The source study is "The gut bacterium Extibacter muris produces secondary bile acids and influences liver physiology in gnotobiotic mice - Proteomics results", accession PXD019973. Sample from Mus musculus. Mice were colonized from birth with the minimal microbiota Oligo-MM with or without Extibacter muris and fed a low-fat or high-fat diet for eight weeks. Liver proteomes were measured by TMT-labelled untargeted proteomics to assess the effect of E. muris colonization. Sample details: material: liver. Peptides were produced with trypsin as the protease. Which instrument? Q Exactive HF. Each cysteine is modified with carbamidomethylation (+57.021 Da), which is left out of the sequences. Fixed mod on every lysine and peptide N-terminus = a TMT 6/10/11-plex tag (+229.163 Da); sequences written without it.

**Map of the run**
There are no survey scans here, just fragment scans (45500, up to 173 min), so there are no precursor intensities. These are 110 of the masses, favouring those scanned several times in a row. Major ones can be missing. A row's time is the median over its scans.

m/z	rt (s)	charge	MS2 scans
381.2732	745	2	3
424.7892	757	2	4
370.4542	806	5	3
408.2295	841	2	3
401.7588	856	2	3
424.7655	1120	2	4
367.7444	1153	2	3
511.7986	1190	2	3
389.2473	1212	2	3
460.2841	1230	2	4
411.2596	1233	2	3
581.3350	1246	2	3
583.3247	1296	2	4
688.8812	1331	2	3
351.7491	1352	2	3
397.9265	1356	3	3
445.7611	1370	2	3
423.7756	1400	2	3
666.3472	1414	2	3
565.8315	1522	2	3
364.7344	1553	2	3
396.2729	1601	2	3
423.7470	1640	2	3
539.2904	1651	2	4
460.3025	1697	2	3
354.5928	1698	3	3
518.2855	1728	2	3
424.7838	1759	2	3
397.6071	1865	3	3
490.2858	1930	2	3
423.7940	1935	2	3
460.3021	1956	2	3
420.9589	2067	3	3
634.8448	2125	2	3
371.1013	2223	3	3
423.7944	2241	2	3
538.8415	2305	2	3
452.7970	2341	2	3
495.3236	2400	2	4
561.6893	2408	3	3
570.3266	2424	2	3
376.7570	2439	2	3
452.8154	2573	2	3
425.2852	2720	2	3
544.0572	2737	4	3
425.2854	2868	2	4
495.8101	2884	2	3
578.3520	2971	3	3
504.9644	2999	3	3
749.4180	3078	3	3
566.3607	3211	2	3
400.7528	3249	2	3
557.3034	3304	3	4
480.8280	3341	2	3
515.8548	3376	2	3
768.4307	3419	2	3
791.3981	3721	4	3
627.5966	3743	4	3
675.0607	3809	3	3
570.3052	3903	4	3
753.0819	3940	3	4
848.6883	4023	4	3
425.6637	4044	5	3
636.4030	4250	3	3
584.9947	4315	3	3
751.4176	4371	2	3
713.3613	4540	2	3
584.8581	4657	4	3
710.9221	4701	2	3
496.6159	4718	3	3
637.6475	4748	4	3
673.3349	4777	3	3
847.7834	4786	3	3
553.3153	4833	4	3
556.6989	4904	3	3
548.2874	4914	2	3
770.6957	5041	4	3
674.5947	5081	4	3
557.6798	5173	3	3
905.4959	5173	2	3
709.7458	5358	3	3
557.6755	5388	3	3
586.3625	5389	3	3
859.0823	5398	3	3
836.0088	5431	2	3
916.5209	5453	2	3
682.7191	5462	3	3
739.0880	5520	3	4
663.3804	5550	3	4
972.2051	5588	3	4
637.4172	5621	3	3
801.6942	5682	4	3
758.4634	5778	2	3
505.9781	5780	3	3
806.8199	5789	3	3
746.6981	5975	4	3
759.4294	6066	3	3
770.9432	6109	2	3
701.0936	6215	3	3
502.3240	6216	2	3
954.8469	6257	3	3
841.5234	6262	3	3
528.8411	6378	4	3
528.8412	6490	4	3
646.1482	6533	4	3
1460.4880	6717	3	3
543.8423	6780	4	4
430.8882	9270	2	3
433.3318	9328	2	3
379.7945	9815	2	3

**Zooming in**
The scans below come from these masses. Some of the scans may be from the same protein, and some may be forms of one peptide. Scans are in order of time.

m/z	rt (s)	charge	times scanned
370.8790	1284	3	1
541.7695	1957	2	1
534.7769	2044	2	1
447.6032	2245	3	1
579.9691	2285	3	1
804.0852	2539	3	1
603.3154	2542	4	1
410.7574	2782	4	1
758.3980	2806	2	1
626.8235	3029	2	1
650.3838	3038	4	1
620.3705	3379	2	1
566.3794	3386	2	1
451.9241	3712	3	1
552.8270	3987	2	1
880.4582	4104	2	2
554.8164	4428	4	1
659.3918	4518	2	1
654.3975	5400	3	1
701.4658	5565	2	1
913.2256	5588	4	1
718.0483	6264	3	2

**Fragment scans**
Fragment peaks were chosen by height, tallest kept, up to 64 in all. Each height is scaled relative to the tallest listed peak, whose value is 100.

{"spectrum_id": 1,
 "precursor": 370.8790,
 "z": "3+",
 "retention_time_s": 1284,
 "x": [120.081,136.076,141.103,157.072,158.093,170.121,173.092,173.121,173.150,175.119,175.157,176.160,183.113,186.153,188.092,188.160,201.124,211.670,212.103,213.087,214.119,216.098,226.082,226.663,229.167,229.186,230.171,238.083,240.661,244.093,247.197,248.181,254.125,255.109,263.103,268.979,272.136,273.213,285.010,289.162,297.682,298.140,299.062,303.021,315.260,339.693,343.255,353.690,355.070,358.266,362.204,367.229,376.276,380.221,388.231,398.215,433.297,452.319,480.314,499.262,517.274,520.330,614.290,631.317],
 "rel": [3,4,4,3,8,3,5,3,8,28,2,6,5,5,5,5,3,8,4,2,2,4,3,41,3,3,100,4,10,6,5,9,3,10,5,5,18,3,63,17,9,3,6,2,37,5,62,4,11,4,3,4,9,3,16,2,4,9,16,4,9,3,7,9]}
Top candidate: LHNEVNR - 99%
Ion assignments: {"158.093": "y1-NH3+", "175.119": "y1+", "230.171": "cleaved tag", "240.661": "b2++", "272.136": "y2-NH3+", "289.162": "y2+", "297.682": "b3++", "315.260": "a1+", "343.255": "b1+", "353.690": "b4-NH3++", "362.204": "b4++", "388.231": "y3+", "452.319": "a2+", "480.314": "b2+", "499.262": "y4-H2O+", "517.274": "y4+", "614.290": "y5-NH3+", "631.317": "y5+"}

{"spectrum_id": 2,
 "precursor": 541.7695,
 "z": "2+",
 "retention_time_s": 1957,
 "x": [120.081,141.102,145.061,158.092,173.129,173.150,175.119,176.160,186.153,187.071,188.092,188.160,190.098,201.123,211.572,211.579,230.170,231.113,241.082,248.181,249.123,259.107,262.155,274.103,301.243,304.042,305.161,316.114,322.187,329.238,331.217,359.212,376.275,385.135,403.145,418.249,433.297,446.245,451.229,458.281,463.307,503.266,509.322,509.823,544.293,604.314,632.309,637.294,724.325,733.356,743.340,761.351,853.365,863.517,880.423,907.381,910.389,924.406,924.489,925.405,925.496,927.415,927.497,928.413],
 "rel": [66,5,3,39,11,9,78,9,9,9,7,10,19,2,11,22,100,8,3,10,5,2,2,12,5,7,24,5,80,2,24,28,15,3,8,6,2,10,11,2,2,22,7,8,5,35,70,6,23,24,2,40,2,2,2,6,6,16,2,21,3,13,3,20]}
Top candidate: ESGEEFR - 99%
Ion assignments: {"120.081": "imm F", "145.061": "internal-SG", "158.092": "y1-NH3+", "175.119": "y1+", "187.071": "internal-GE", "230.170": "cleaved tag", "274.103": "internal-SGE", "305.161": "y2-NH3+", "316.114": "internal-GEE", "322.187": "y2+", "331.217": "a1+", "359.212": "b1+", "403.145": "internal-SGEE", "418.249": "a2+", "446.245": "b2+", "451.229": "y3+", "503.266": "b3+", "604.314": "a4+", "632.309": "b4+", "637.294": "y5+", "724.325": "y6+", "733.356": "a5+", "743.340": "b5-H2O+", "761.351": "b5+"}

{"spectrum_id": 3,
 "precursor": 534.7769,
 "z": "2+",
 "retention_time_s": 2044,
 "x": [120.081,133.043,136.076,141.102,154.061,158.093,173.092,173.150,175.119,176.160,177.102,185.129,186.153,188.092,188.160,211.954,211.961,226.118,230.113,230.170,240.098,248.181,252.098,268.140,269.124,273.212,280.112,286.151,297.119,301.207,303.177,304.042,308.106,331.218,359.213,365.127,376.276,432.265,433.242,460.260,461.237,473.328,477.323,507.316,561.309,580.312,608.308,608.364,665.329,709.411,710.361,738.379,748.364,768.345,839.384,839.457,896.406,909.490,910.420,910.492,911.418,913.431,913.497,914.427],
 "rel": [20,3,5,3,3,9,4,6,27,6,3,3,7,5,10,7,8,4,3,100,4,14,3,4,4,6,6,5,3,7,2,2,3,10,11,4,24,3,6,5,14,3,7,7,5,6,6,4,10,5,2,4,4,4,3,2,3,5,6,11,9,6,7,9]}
Top candidate: ACFGTQR - 99%
Ion assignments: {"120.081": "imm F", "133.043": "imm C(cam)", "158.093": "y1-NH3+", "175.119": "y1+", "230.170": "cleaved tag", "273.212": "a1+", "286.151": "y2-NH3+", "301.207": "b1+", "303.177": "y2+", "365.127": "internal-CFG", "433.242": "a2+", "461.237": "b2+", "580.312": "a3+", "608.308": "b3+", "665.329": "b4+", "748.364": "b5-H2O+", "768.345": "y6+"}

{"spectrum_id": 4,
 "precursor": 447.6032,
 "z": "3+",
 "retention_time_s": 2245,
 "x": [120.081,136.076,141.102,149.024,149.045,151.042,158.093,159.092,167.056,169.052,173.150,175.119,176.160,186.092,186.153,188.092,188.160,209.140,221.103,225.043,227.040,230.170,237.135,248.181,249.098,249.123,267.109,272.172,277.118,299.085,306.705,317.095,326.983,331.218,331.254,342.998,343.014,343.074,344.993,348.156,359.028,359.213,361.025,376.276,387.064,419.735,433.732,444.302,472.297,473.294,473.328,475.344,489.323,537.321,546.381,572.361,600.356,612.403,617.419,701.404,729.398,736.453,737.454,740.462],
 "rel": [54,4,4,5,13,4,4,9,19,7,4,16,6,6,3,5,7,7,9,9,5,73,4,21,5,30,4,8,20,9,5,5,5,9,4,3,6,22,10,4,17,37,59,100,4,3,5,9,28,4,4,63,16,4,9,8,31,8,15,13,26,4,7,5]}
Top candidate: ELQEHVK - 98%
Ion assignments: {"230.170": "cleaved tag", "306.705": "y3++", "331.218": "a1+", "359.213": "b1+", "376.276": "y1+", "433.732": "b5++", "444.302": "a2+", "472.297": "b2+", "475.344": "y2+", "572.361": "a3+", "600.356": "b3+", "612.403": "y3+", "701.404": "a4+", "729.398": "b4+"}

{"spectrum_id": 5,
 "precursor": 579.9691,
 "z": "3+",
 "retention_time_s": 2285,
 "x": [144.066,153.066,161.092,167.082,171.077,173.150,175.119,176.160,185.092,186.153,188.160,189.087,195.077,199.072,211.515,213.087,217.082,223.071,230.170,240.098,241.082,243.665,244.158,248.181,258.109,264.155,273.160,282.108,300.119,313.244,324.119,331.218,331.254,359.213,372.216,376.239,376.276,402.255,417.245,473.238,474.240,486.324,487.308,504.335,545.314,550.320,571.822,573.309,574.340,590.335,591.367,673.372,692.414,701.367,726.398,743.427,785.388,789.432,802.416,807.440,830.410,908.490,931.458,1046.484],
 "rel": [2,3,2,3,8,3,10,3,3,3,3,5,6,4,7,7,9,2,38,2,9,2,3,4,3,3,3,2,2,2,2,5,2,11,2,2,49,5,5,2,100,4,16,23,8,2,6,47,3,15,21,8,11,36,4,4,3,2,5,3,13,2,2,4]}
Top candidate: EDVQETDTSQK - 99%
Ion assignments: {"161.092": "internal-TS-CO", "171.077": "internal-TS-H2O", "189.087": "internal-TS", "199.072": "internal-TD-H2O", "217.082": "internal-TD", "230.170": "cleaved tag", "240.098": "internal-QE-H2O", "244.158": "y2-NH3++", "258.109": "internal-QE", "331.218": "a1+", "359.213": "b1+", "376.276": "y1+", "474.240": "b2+", "486.324": "y2-H2O+", "487.308": "y2-NH3+", "504.335": "y2+", "545.314": "a3+", "573.309": "b3+", "574.340": "y3-NH3+", "591.367": "y3+", "673.372": "a4+", "692.414": "y4+", "701.367": "b4+", "789.432": "y5-H2O+", "802.416": "a5+", "807.440": "y5+", "830.410": "b5+", "908.490": "y6+", "931.458": "b6+", "1046.484": "b7+"}

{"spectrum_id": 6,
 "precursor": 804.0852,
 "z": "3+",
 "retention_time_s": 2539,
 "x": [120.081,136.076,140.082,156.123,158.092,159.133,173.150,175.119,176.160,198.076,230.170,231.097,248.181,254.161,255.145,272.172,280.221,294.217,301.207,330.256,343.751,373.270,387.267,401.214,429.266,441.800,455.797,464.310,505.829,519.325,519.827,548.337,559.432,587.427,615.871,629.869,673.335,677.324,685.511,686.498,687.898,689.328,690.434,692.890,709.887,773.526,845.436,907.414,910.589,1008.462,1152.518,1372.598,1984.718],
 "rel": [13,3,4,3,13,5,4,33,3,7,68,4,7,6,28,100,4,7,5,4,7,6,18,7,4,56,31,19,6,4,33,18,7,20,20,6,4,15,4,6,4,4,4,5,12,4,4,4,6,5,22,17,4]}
Top candidate: KVSHQGYGSTTEFEEPR - 99%
Ion assignments: {"120.081": "imm F", "136.076": "imm Y", "158.092": "y1-NH3+", "175.119": "y1+", "230.170": "cleaved tag", "231.097": "internal-TE", "254.161": "y2-H2O+", "255.145": "y2-NH3+", "272.172": "y2+", "294.217": "b1++", "343.751": "b2++", "387.267": "b3++", "401.214": "y3+", "455.797": "b4++", "519.827": "b5++", "548.337": "b6++", "559.432": "a1+", "587.427": "b1+", "629.869": "b7++", "677.324": "y5+", "686.498": "b2+", "692.890": "b9-H2O++", "773.526": "b3+", "907.414": "y7+", "910.589": "b4+", "1008.462": "y8+", "1152.518": "y10+", "1372.598": "y12+"}

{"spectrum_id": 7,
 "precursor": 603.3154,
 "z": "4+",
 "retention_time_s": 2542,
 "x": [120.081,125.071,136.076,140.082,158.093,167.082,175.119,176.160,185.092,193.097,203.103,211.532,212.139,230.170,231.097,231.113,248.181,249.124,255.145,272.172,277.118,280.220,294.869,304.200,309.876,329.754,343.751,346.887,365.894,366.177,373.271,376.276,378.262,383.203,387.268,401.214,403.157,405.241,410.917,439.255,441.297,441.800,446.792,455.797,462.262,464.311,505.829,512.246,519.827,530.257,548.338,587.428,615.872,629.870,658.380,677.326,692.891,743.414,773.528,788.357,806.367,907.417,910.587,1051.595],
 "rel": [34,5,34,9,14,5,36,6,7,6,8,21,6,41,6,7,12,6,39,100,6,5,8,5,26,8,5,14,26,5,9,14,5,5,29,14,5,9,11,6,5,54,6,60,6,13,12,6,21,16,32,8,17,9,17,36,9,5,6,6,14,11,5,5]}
Same neutral mass as scan 6, at another charge and at about the same time. Shared peaks include scan 6's b5++, b6++, b7++, y1+, y2+, y3+, y5+ and y7+.
Top candidate: KVSHQGYGSTTEFEEPR - 99%
Ion assignments: {"120.081": "imm F", "136.076": "imm Y", "158.093": "y1-NH3+", "175.119": "y1+", "185.092": "internal-TT-H2O", "203.103": "internal-TT", "230.170": "cleaved tag", "231.097": "internal-TE", "249.124": "internal-EF-CO", "255.145": "y2-NH3+", "272.172": "y2+", "277.118": "internal-EF", "304.200": "b4+++", "343.751": "b2++", "346.887": "b5+++", "365.894": "b6+++", "378.262": "b3-H2O++", "383.203": "y3-H2O+", "387.268": "b3++", "401.214": "y3+", "439.255": "b8+++", "446.792": "b4-H2O++", "455.797": "b4++", "512.246": "y4-H2O+", "519.827": "b5++", "530.257": "y4+", "548.338": "b6++", "587.428": "b1+", "629.870": "b7++", "658.380": "b8++", "677.326": "y5+", "692.891": "b9-H2O++", "743.414": "b10-H2O++", "773.528": "b3+", "788.357": "y6-H2O+", "806.367": "y6+", "907.417": "y7+", "910.587": "b4+"}

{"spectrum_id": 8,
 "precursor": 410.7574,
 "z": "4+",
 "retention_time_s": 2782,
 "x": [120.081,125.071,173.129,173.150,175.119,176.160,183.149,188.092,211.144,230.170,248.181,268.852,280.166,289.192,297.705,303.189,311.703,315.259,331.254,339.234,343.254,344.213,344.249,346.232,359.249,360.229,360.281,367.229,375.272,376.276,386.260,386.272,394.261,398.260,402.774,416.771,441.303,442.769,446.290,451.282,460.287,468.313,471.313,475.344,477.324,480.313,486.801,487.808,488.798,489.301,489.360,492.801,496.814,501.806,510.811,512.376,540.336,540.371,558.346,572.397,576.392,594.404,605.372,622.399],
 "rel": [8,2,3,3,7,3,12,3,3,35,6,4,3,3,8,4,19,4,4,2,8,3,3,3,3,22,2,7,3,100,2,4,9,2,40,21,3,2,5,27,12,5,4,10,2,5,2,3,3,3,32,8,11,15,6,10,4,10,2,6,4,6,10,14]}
Top candidate: RVHPISTMIK - 99%
Ion assignments: {"183.149": "internal-PI-CO", "211.144": "internal-PI", "230.170": "cleaved tag", "303.189": "b3-NH3++", "311.703": "b3++", "359.249": "y1-NH3+", "360.229": "b4++", "376.276": "y1+", "386.272": "b1+", "416.771": "b5++", "451.282": "b6-H2O++", "460.287": "b6++", "468.313": "b2-NH3+", "489.360": "y2+", "501.806": "b7-H2O++", "510.811": "b7++", "594.404": "a3+", "605.372": "b3-NH3+", "622.399": "b3+"}

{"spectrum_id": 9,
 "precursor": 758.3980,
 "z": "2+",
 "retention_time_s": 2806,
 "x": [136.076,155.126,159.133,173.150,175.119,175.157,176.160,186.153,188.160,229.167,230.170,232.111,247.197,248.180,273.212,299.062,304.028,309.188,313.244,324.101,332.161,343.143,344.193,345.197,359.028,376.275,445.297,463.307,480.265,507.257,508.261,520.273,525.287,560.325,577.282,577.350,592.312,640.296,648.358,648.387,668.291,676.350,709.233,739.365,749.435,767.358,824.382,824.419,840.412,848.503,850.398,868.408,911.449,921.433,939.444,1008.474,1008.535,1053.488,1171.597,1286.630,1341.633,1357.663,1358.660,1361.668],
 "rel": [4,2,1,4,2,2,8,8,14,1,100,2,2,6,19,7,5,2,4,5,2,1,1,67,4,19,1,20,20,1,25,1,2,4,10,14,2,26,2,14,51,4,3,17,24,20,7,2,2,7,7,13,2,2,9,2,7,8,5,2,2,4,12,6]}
Top candidate: DYCVTANSK - 99%
Ion assignments: {"136.076": "imm Y", "230.170": "cleaved tag", "324.101": "internal-YC", "345.197": "b1+", "376.275": "y1+", "445.297": "y2-H2O+", "463.307": "y2+", "480.265": "a2+", "508.261": "b2+", "560.325": "y3-NH3+", "577.350": "y3+", "640.296": "a3+", "648.387": "y4+", "668.291": "b3+", "739.365": "a4+", "749.435": "y5+", "767.358": "b4+", "840.412": "a5+", "848.503": "y6+", "850.398": "b5-H2O+", "868.408": "b5+", "911.449": "a6+", "921.433": "b6-H2O+", "939.444": "b6+", "1008.535": "y7+", "1053.488": "b7+", "1171.597": "y8+"}

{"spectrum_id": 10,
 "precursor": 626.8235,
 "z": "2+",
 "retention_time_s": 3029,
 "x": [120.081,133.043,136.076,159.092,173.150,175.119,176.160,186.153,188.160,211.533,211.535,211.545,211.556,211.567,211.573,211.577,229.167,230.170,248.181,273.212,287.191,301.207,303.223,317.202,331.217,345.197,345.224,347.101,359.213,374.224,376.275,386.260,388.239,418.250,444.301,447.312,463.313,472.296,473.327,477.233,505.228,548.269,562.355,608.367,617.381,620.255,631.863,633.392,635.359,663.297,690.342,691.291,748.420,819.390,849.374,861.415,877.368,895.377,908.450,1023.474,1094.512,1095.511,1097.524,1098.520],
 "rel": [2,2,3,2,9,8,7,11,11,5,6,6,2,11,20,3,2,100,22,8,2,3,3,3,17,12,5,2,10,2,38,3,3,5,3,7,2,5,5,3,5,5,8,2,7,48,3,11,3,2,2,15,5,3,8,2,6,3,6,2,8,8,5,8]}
Top candidate: DCAM(+15.99)GPK - 30%
Ion assignments: {"133.043": "imm C(cam)", "230.170": "cleaved tag", "317.202": "a1+", "345.197": "b1+", "376.275": "y1+", "473.327": "y2+", "477.233": "a2+", "505.228": "b2+", "548.269": "a3+", "748.420": "y5+", "849.374": "a6+", "877.368": "b6+", "908.450": "y6+"}

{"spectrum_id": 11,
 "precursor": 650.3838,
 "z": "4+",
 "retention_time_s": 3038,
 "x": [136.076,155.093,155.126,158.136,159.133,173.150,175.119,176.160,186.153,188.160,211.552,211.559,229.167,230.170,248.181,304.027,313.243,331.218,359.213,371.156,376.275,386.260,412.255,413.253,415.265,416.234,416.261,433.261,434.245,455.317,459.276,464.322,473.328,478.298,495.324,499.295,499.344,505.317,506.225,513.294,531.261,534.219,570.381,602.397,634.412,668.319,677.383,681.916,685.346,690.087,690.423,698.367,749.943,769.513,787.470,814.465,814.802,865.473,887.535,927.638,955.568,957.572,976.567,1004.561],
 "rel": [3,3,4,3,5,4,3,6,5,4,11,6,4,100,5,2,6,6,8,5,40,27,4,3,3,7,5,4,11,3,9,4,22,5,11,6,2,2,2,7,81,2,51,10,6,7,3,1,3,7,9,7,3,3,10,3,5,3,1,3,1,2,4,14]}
Top candidate: EGN(+0.98)HKPGTDYLKPPK - 99%
Ion assignments: {"136.076": "imm Y", "230.170": "cleaved tag", "331.218": "a1+", "359.213": "b1+", "371.156": "internal-PGTD", "376.275": "y1+", "416.234": "b2+", "455.317": "y2-H2O+", "464.322": "y4++", "473.328": "y2+", "495.324": "internal-HK", "513.294": "b5++", "531.261": "b3+", "534.219": "internal-PGTDY", "570.381": "y3+", "602.397": "y6++", "634.412": "internal-YLK", "668.319": "b4+", "690.087": "y12+++", "690.423": "y12+++ M+1", "698.367": "b9++", "787.470": "y10++", "927.638": "y4+"}

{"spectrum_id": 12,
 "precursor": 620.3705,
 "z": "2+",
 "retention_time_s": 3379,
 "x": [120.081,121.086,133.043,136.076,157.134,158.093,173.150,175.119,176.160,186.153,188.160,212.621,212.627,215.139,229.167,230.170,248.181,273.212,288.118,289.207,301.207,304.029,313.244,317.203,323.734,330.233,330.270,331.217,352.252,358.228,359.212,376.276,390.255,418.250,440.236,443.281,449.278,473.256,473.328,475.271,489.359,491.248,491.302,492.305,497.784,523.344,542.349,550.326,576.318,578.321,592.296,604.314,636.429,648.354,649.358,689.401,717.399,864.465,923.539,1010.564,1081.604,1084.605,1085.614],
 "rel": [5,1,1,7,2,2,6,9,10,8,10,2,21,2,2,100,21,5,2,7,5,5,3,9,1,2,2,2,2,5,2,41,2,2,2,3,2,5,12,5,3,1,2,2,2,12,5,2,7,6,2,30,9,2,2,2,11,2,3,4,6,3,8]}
Top candidate: STGEIFK - 99%
Ion assignments: {"120.081": "imm F", "121.086": "imm F M+1", "230.170": "cleaved tag", "288.118": "internal-TGE", "289.207": "a1+", "317.203": "b1+", "376.276": "y1+", "390.255": "a2+", "418.250": "b2+", "475.271": "b3+", "523.344": "y2+", "576.318": "a4+", "604.314": "b4+", "636.429": "y3+", "689.401": "a5+", "717.399": "b5+", "864.465": "b6+", "923.539": "y6+"}

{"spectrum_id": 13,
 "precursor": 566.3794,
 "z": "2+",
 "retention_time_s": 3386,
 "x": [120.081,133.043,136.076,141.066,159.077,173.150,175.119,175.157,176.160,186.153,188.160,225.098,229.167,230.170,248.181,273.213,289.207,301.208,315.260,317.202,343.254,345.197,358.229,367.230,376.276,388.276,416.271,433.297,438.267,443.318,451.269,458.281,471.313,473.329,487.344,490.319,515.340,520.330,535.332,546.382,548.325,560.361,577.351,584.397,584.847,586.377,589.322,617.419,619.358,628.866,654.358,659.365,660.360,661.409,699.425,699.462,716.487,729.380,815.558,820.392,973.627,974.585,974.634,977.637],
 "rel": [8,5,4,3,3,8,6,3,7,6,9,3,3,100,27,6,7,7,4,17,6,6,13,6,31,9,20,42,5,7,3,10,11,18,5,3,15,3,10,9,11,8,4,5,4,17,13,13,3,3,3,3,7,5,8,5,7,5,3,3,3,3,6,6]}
Top candidate: SVVALGK - 99%
Ion assignments: {"230.170": "cleaved tag", "289.207": "a1+", "317.202": "b1+", "376.276": "y1+", "388.276": "a2+", "416.271": "b2+", "433.297": "y2+", "487.344": "a3+", "515.340": "b3+", "546.382": "y3+", "586.377": "b4+", "617.419": "y4+", "699.462": "b5+", "716.487": "y5+", "815.558": "y6+"}

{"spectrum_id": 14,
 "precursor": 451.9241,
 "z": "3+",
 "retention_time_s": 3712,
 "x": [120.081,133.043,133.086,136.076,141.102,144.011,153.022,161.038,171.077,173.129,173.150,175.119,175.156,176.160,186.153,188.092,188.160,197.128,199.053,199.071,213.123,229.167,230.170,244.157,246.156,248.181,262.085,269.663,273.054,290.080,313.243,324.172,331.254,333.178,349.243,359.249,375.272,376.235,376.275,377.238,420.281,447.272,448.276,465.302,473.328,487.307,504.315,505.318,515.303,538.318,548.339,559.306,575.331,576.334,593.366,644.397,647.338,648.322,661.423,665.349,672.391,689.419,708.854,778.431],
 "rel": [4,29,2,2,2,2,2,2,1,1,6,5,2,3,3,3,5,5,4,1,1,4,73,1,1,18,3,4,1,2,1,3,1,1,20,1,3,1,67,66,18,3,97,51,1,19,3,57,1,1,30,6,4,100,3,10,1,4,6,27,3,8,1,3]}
Top candidate: FAQLCEK - 99%
Ion assignments: {"120.081": "imm F", "133.043": "imm C(cam)", "230.170": "cleaved tag", "244.157": "y2-H2O++", "262.085": "internal-CE-CO", "290.080": "internal-CE", "324.172": "y3-H2O++", "333.178": "y3++", "349.243": "a1+", "359.249": "y1-NH3+", "376.275": "y1+", "377.238": "b1+", "420.281": "a2+", "448.276": "b2+", "487.307": "y2-H2O+", "505.318": "y2+", "548.339": "a3+", "559.306": "b3-NH3+", "576.334": "b3+", "647.338": "y3-H2O+", "648.322": "y3-NH3+", "661.423": "a4+", "665.349": "y3+", "672.391": "b4-NH3+", "689.419": "b4+", "778.431": "y4+"}

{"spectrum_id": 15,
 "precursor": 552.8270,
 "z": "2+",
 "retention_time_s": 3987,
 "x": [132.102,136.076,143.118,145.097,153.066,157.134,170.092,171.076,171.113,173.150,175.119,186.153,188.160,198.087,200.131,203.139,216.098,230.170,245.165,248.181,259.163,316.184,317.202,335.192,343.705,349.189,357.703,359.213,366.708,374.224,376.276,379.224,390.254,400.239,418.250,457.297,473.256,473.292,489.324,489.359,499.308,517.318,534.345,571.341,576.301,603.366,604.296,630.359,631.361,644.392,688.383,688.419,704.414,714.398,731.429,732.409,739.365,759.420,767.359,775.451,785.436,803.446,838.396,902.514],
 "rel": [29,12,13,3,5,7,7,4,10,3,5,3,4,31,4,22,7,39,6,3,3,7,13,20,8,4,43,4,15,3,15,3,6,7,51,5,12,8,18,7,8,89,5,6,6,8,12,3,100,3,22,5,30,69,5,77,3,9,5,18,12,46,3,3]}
Top candidate: STVNTAVAL - 99%
Ion assignments: {"132.102": "y1+", "143.118": "internal-AV-CO", "171.113": "internal-AV", "198.087": "internal-NT-H2O", "203.139": "y2+", "216.098": "internal-NT", "230.170": "cleaved tag", "317.202": "b1+", "390.254": "a2+", "400.239": "b2-H2O+", "418.250": "b2+", "489.324": "a3+", "499.308": "b3-H2O+", "517.318": "b3+", "603.366": "a4+", "631.361": "b4+", "704.414": "a5+", "714.398": "b5-H2O+", "732.409": "b5+", "775.451": "a6+", "785.436": "b6-H2O+", "803.446": "b6+", "902.514": "b7+"}

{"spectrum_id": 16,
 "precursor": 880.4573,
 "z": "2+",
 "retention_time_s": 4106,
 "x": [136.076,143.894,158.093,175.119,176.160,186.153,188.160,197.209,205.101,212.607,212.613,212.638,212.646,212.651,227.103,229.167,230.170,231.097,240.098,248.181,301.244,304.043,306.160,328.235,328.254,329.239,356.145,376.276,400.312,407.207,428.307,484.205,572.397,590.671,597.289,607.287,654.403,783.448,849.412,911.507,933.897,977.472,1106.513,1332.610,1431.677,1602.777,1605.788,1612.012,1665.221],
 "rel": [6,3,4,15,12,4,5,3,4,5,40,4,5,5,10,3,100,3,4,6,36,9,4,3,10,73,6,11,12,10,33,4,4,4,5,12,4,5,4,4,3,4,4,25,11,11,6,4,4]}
Top candidate: VVPEEQLEAETMR - 99%
Ion assignments: {"158.093": "y1-NH3+", "175.119": "y1+", "227.103": "internal-PE", "230.170": "cleaved tag", "231.097": "internal-ET", "301.244": "a1+", "306.160": "y2+", "329.239": "b1+", "356.145": "internal-PEE", "400.312": "a2+", "407.207": "y3+", "428.307": "b2+", "484.205": "internal-PEEQ", "597.289": "internal-PEEQL", "607.287": "y5+", "654.403": "b4+", "783.448": "b5+", "849.412": "y7+", "911.507": "b6+", "977.472": "y8+", "1106.513": "y9+", "1332.610": "y11+", "1431.677": "y12+"}

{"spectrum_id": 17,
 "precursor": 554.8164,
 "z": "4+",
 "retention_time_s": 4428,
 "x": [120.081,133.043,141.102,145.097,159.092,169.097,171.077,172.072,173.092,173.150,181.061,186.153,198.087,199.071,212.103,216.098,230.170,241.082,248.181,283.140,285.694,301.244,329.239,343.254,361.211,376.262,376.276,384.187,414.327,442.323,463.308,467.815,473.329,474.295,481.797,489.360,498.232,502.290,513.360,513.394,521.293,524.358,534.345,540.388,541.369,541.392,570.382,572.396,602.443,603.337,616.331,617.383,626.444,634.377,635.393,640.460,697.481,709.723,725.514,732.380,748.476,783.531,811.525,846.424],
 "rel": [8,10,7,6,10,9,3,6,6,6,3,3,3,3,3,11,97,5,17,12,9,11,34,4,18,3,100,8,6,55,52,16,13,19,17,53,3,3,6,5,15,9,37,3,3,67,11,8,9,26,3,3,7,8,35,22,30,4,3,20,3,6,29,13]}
Top candidate: VIVVGNPANTNCLTASK - 99%
Ion assignments: {"133.043": "imm C(cam)", "141.102": "internal-PA-CO", "145.097": "internal-TA-CO", "169.097": "internal-PA", "172.072": "internal-GN", "173.092": "internal-TA", "198.087": "internal-NT-H2O", "212.103": "internal-NP", "216.098": "internal-NT", "230.170": "cleaved tag", "283.140": "internal-NPA", "301.244": "a1+", "329.239": "b1+", "376.276": "y1+", "384.187": "internal-PANT", "414.327": "a2+", "442.323": "b2+", "463.308": "y2+", "498.232": "internal-PANTN", "513.394": "a3+", "534.345": "y3+", "541.392": "b3+", "617.383": "y4-H2O+", "635.393": "y4+", "640.460": "b4+", "697.481": "b5+", "748.476": "y5+", "783.531": "a6+", "811.525": "b6+"}

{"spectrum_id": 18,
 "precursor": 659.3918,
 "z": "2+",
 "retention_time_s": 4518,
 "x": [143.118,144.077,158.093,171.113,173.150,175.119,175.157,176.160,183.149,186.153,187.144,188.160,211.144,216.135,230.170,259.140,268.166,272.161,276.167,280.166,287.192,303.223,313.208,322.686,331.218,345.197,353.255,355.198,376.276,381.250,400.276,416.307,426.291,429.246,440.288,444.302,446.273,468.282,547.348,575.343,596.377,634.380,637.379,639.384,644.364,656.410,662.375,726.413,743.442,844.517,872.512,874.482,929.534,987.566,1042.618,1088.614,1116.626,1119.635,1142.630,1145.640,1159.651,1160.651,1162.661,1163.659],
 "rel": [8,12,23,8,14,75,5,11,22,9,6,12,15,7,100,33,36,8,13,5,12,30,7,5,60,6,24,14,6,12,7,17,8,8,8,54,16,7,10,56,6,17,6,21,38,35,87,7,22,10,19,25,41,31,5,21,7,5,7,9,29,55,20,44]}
Top candidate: TLMSPLGITR - 99%
Ion assignments: {"143.118": "internal-LG-CO", "158.093": "y1-NH3+", "171.113": "internal-LG", "175.119": "y1+", "183.149": "internal-PL-CO", "211.144": "internal-PL", "230.170": "cleaved tag", "259.140": "y2-NH3+", "268.166": "internal-PLG", "272.161": "internal-GIT", "276.167": "y2+", "303.223": "a1+", "331.218": "b1+", "355.198": "internal-SPLG", "381.250": "internal-PLGI", "416.307": "a2+", "426.291": "b2-H2O+", "429.246": "y4-NH3+", "444.302": "b2+", "446.273": "y4+", "547.348": "a3+", "575.343": "b3+", "634.380": "a4+", "639.384": "y6-NH3+", "644.364": "b4-H2O+", "656.410": "y6+", "662.375": "b4+", "726.413": "y7-NH3+", "743.442": "y7+", "844.517": "a6+", "872.512": "b6+", "874.482": "y8+", "929.534": "b7+", "987.566": "y9+", "1042.618": "b8+"}

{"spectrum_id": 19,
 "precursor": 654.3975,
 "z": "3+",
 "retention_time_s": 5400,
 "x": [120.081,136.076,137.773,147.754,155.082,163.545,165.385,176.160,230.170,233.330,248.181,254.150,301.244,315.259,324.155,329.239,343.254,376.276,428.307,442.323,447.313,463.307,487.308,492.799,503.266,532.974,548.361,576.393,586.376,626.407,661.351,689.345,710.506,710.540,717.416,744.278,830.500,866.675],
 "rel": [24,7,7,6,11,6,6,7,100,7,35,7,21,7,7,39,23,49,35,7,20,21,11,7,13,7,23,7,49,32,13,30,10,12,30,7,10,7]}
Top candidate: TGVVMIPGVSQLTAK via the M+2 peak - 99%
Ion assignments: {"230.170": "cleaved tag", "254.150": "internal-PGV", "376.276": "y1+", "447.313": "y2+", "487.308": "b3+", "548.361": "y3+", "586.376": "b4+", "717.416": "b5+", "830.500": "b6+"}

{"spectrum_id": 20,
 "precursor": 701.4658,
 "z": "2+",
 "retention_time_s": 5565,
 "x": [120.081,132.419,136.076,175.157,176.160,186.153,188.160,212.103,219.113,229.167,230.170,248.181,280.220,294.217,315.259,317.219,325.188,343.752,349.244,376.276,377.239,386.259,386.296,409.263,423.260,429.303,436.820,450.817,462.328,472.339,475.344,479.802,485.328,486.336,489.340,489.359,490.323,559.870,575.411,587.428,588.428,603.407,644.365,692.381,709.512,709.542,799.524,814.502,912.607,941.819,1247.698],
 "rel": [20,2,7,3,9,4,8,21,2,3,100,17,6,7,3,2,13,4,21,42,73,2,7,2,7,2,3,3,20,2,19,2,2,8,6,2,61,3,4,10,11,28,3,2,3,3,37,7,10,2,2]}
Top candidate: FIIPNIVK - 99%
Ion assignments: {"120.081": "imm F", "212.103": "internal-PN", "230.170": "cleaved tag", "325.188": "internal-IPN", "349.244": "a1+", "376.276": "y1+", "377.239": "b1+", "462.328": "a2+", "475.344": "y2+", "490.323": "b2+", "575.411": "a3+", "588.428": "y3+", "603.407": "b3+", "799.524": "y5+", "814.502": "b5+", "912.607": "y6+"}

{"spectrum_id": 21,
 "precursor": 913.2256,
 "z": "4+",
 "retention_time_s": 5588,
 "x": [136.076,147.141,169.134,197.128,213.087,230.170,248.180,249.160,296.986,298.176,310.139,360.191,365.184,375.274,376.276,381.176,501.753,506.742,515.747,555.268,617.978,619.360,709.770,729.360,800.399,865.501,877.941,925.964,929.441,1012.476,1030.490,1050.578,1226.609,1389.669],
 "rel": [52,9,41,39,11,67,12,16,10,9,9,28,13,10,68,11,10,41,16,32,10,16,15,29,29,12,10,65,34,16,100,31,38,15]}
Top candidate: SPEEGAETPVYLALLPPDAEGPHGQFVQDK - 90%
Ion assignments: {"136.076": "imm Y", "169.134": "internal-PV-CO", "197.128": "internal-PV", "213.087": "internal-PD", "230.170": "cleaved tag", "298.176": "internal-TPV", "310.139": "internal-PPD", "360.191": "internal-PVY", "376.276": "y1+", "381.176": "internal-PPDA", "619.360": "y3+", "729.360": "b5+", "800.399": "b6+", "865.501": "y5+", "925.964": "y15++", "929.441": "b7+", "1012.476": "b8-H2O+", "1030.490": "b8+", "1050.578": "y7+", "1226.609": "b10+", "1389.669": "b11+"}

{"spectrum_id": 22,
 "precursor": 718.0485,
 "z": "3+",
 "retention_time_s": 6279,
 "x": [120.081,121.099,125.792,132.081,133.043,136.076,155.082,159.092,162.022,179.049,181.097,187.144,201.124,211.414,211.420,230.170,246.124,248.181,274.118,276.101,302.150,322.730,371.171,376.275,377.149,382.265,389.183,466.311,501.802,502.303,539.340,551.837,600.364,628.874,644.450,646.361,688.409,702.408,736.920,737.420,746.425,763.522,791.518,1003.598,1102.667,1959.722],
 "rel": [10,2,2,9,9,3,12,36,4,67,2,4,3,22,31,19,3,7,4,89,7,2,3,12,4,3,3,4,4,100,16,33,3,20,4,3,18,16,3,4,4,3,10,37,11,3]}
Top candidate: GKFPDVPGFSWVTPC - 99%
Ion assignments: {"120.081": "imm F", "133.043": "imm C(cam)", "155.082": "internal-PG", "159.092": "imm W", "179.049": "y1+", "201.124": "internal-VT", "230.170": "cleaved tag", "246.124": "internal-SW-CO", "274.118": "internal-SW", "276.101": "y2+", "302.150": "internal-PGF", "322.730": "b2++", "377.149": "y3+", "389.183": "internal-PGFS", "502.303": "b5++", "551.837": "b6++", "600.364": "b7++", "628.874": "b8++", "644.450": "b2+", "702.408": "b9++", "736.920": "b10-H2O++", "737.420": "b10-H2O++ M+1", "763.522": "a3+", "791.518": "b3+", "1003.598": "b5+", "1102.667": "b6+"}

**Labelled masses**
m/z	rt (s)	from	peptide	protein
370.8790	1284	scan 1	LHNEVNR	Gfer (or a close relative)
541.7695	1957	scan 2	ESGEEFR	Lrpap1
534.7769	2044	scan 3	ACFGTQR	Arg1
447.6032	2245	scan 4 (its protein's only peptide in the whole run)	ELQEHVK	Acsm5 (or a close relative) (rests on one peptide)
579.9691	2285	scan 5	EDVQETDTSQK	Serpina1e (or a close relative)
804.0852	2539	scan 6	KVSHQGYGSTTEFEEPR	Lrpap1
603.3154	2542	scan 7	KVSHQGYGSTTEFEEPR	Lrpap1
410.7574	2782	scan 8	RVHPISTMIK	Ldha
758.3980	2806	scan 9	DYCVTANSK	Ldha
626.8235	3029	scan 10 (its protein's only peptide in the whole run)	DCAM(+15.99)GPK (only a guess)	Btbd19, if the peptide is right (rests on one peptide)
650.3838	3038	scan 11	EGN(+0.98)HKPGTDYLKPPK	Arg1
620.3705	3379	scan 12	STGEIFK	Cast
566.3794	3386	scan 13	SVVALGK	Echdc3
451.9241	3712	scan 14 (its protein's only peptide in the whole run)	FAQLCEK	Mup1 (rests on one peptide)
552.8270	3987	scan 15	STVNTAVAL	Arg1
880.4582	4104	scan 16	VVPEEQLEAETMR	Echdc3
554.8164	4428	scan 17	VIVVGNPANTNCLTASK	Mdh1
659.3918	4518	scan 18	TLMSPLGITR	Serpina1e (or a close relative)
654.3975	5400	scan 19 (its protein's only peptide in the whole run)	TGVVMIPGVSQLTAK via the M+2 peak	Acsm5 (rests on one peptide)
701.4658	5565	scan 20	FIIPNIVK	Ldha
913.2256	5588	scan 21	SPEEGAETPVYLALLPPDAEGPHGQFVQDK	Cbr1
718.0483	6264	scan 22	GKFPDVPGFSWVTPC	Arg1

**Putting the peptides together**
- Scans 2, 6 and 7: 2 peptides of Alpha-2-macroglobulin receptor-associated protein (Lrpap1, P55302). These scans cover residues 52-58 and 243-259 of its 360 residues.
- Scans 3, 11, 15 and 22: 4 peptides of Arginase-1 (Arg1, Q61176). These scans cover residues 154-168, 291-299 and 302-323 of its 323 residues.
- Scans 4 and 19: 2 peptides of Acyl-coenzyme A synthetase ACSM5, mitochondrial (Acsm5, Q8BGA8). These scans cover residues 137-151 and 534-540 of its 578 residues. 1 of the peptides could also come from a close relative.
- Scans 5 and 18: 2 peptides of Alpha-1-antitrypsin 1-5 (Serpina1e, Q00898). These scans cover residues 25-35 and 319-328 of its 413 residues. Each could also come from a close relative.
- Scans 8, 9 and 20: 3 peptides of L-lactate dehydrogenase A chain (Ldha, P06151). These scans cover residues 82-90, 119-126 and 269-278 of its 332 residues.
- Scans 13 and 16: 2 peptides of Enoyl-CoA hydratase domain-containing protein 3, mitochondrial (Echdc3, Q9D7J9). These scans cover residues 223-235 and 246-252 of its 300 residues.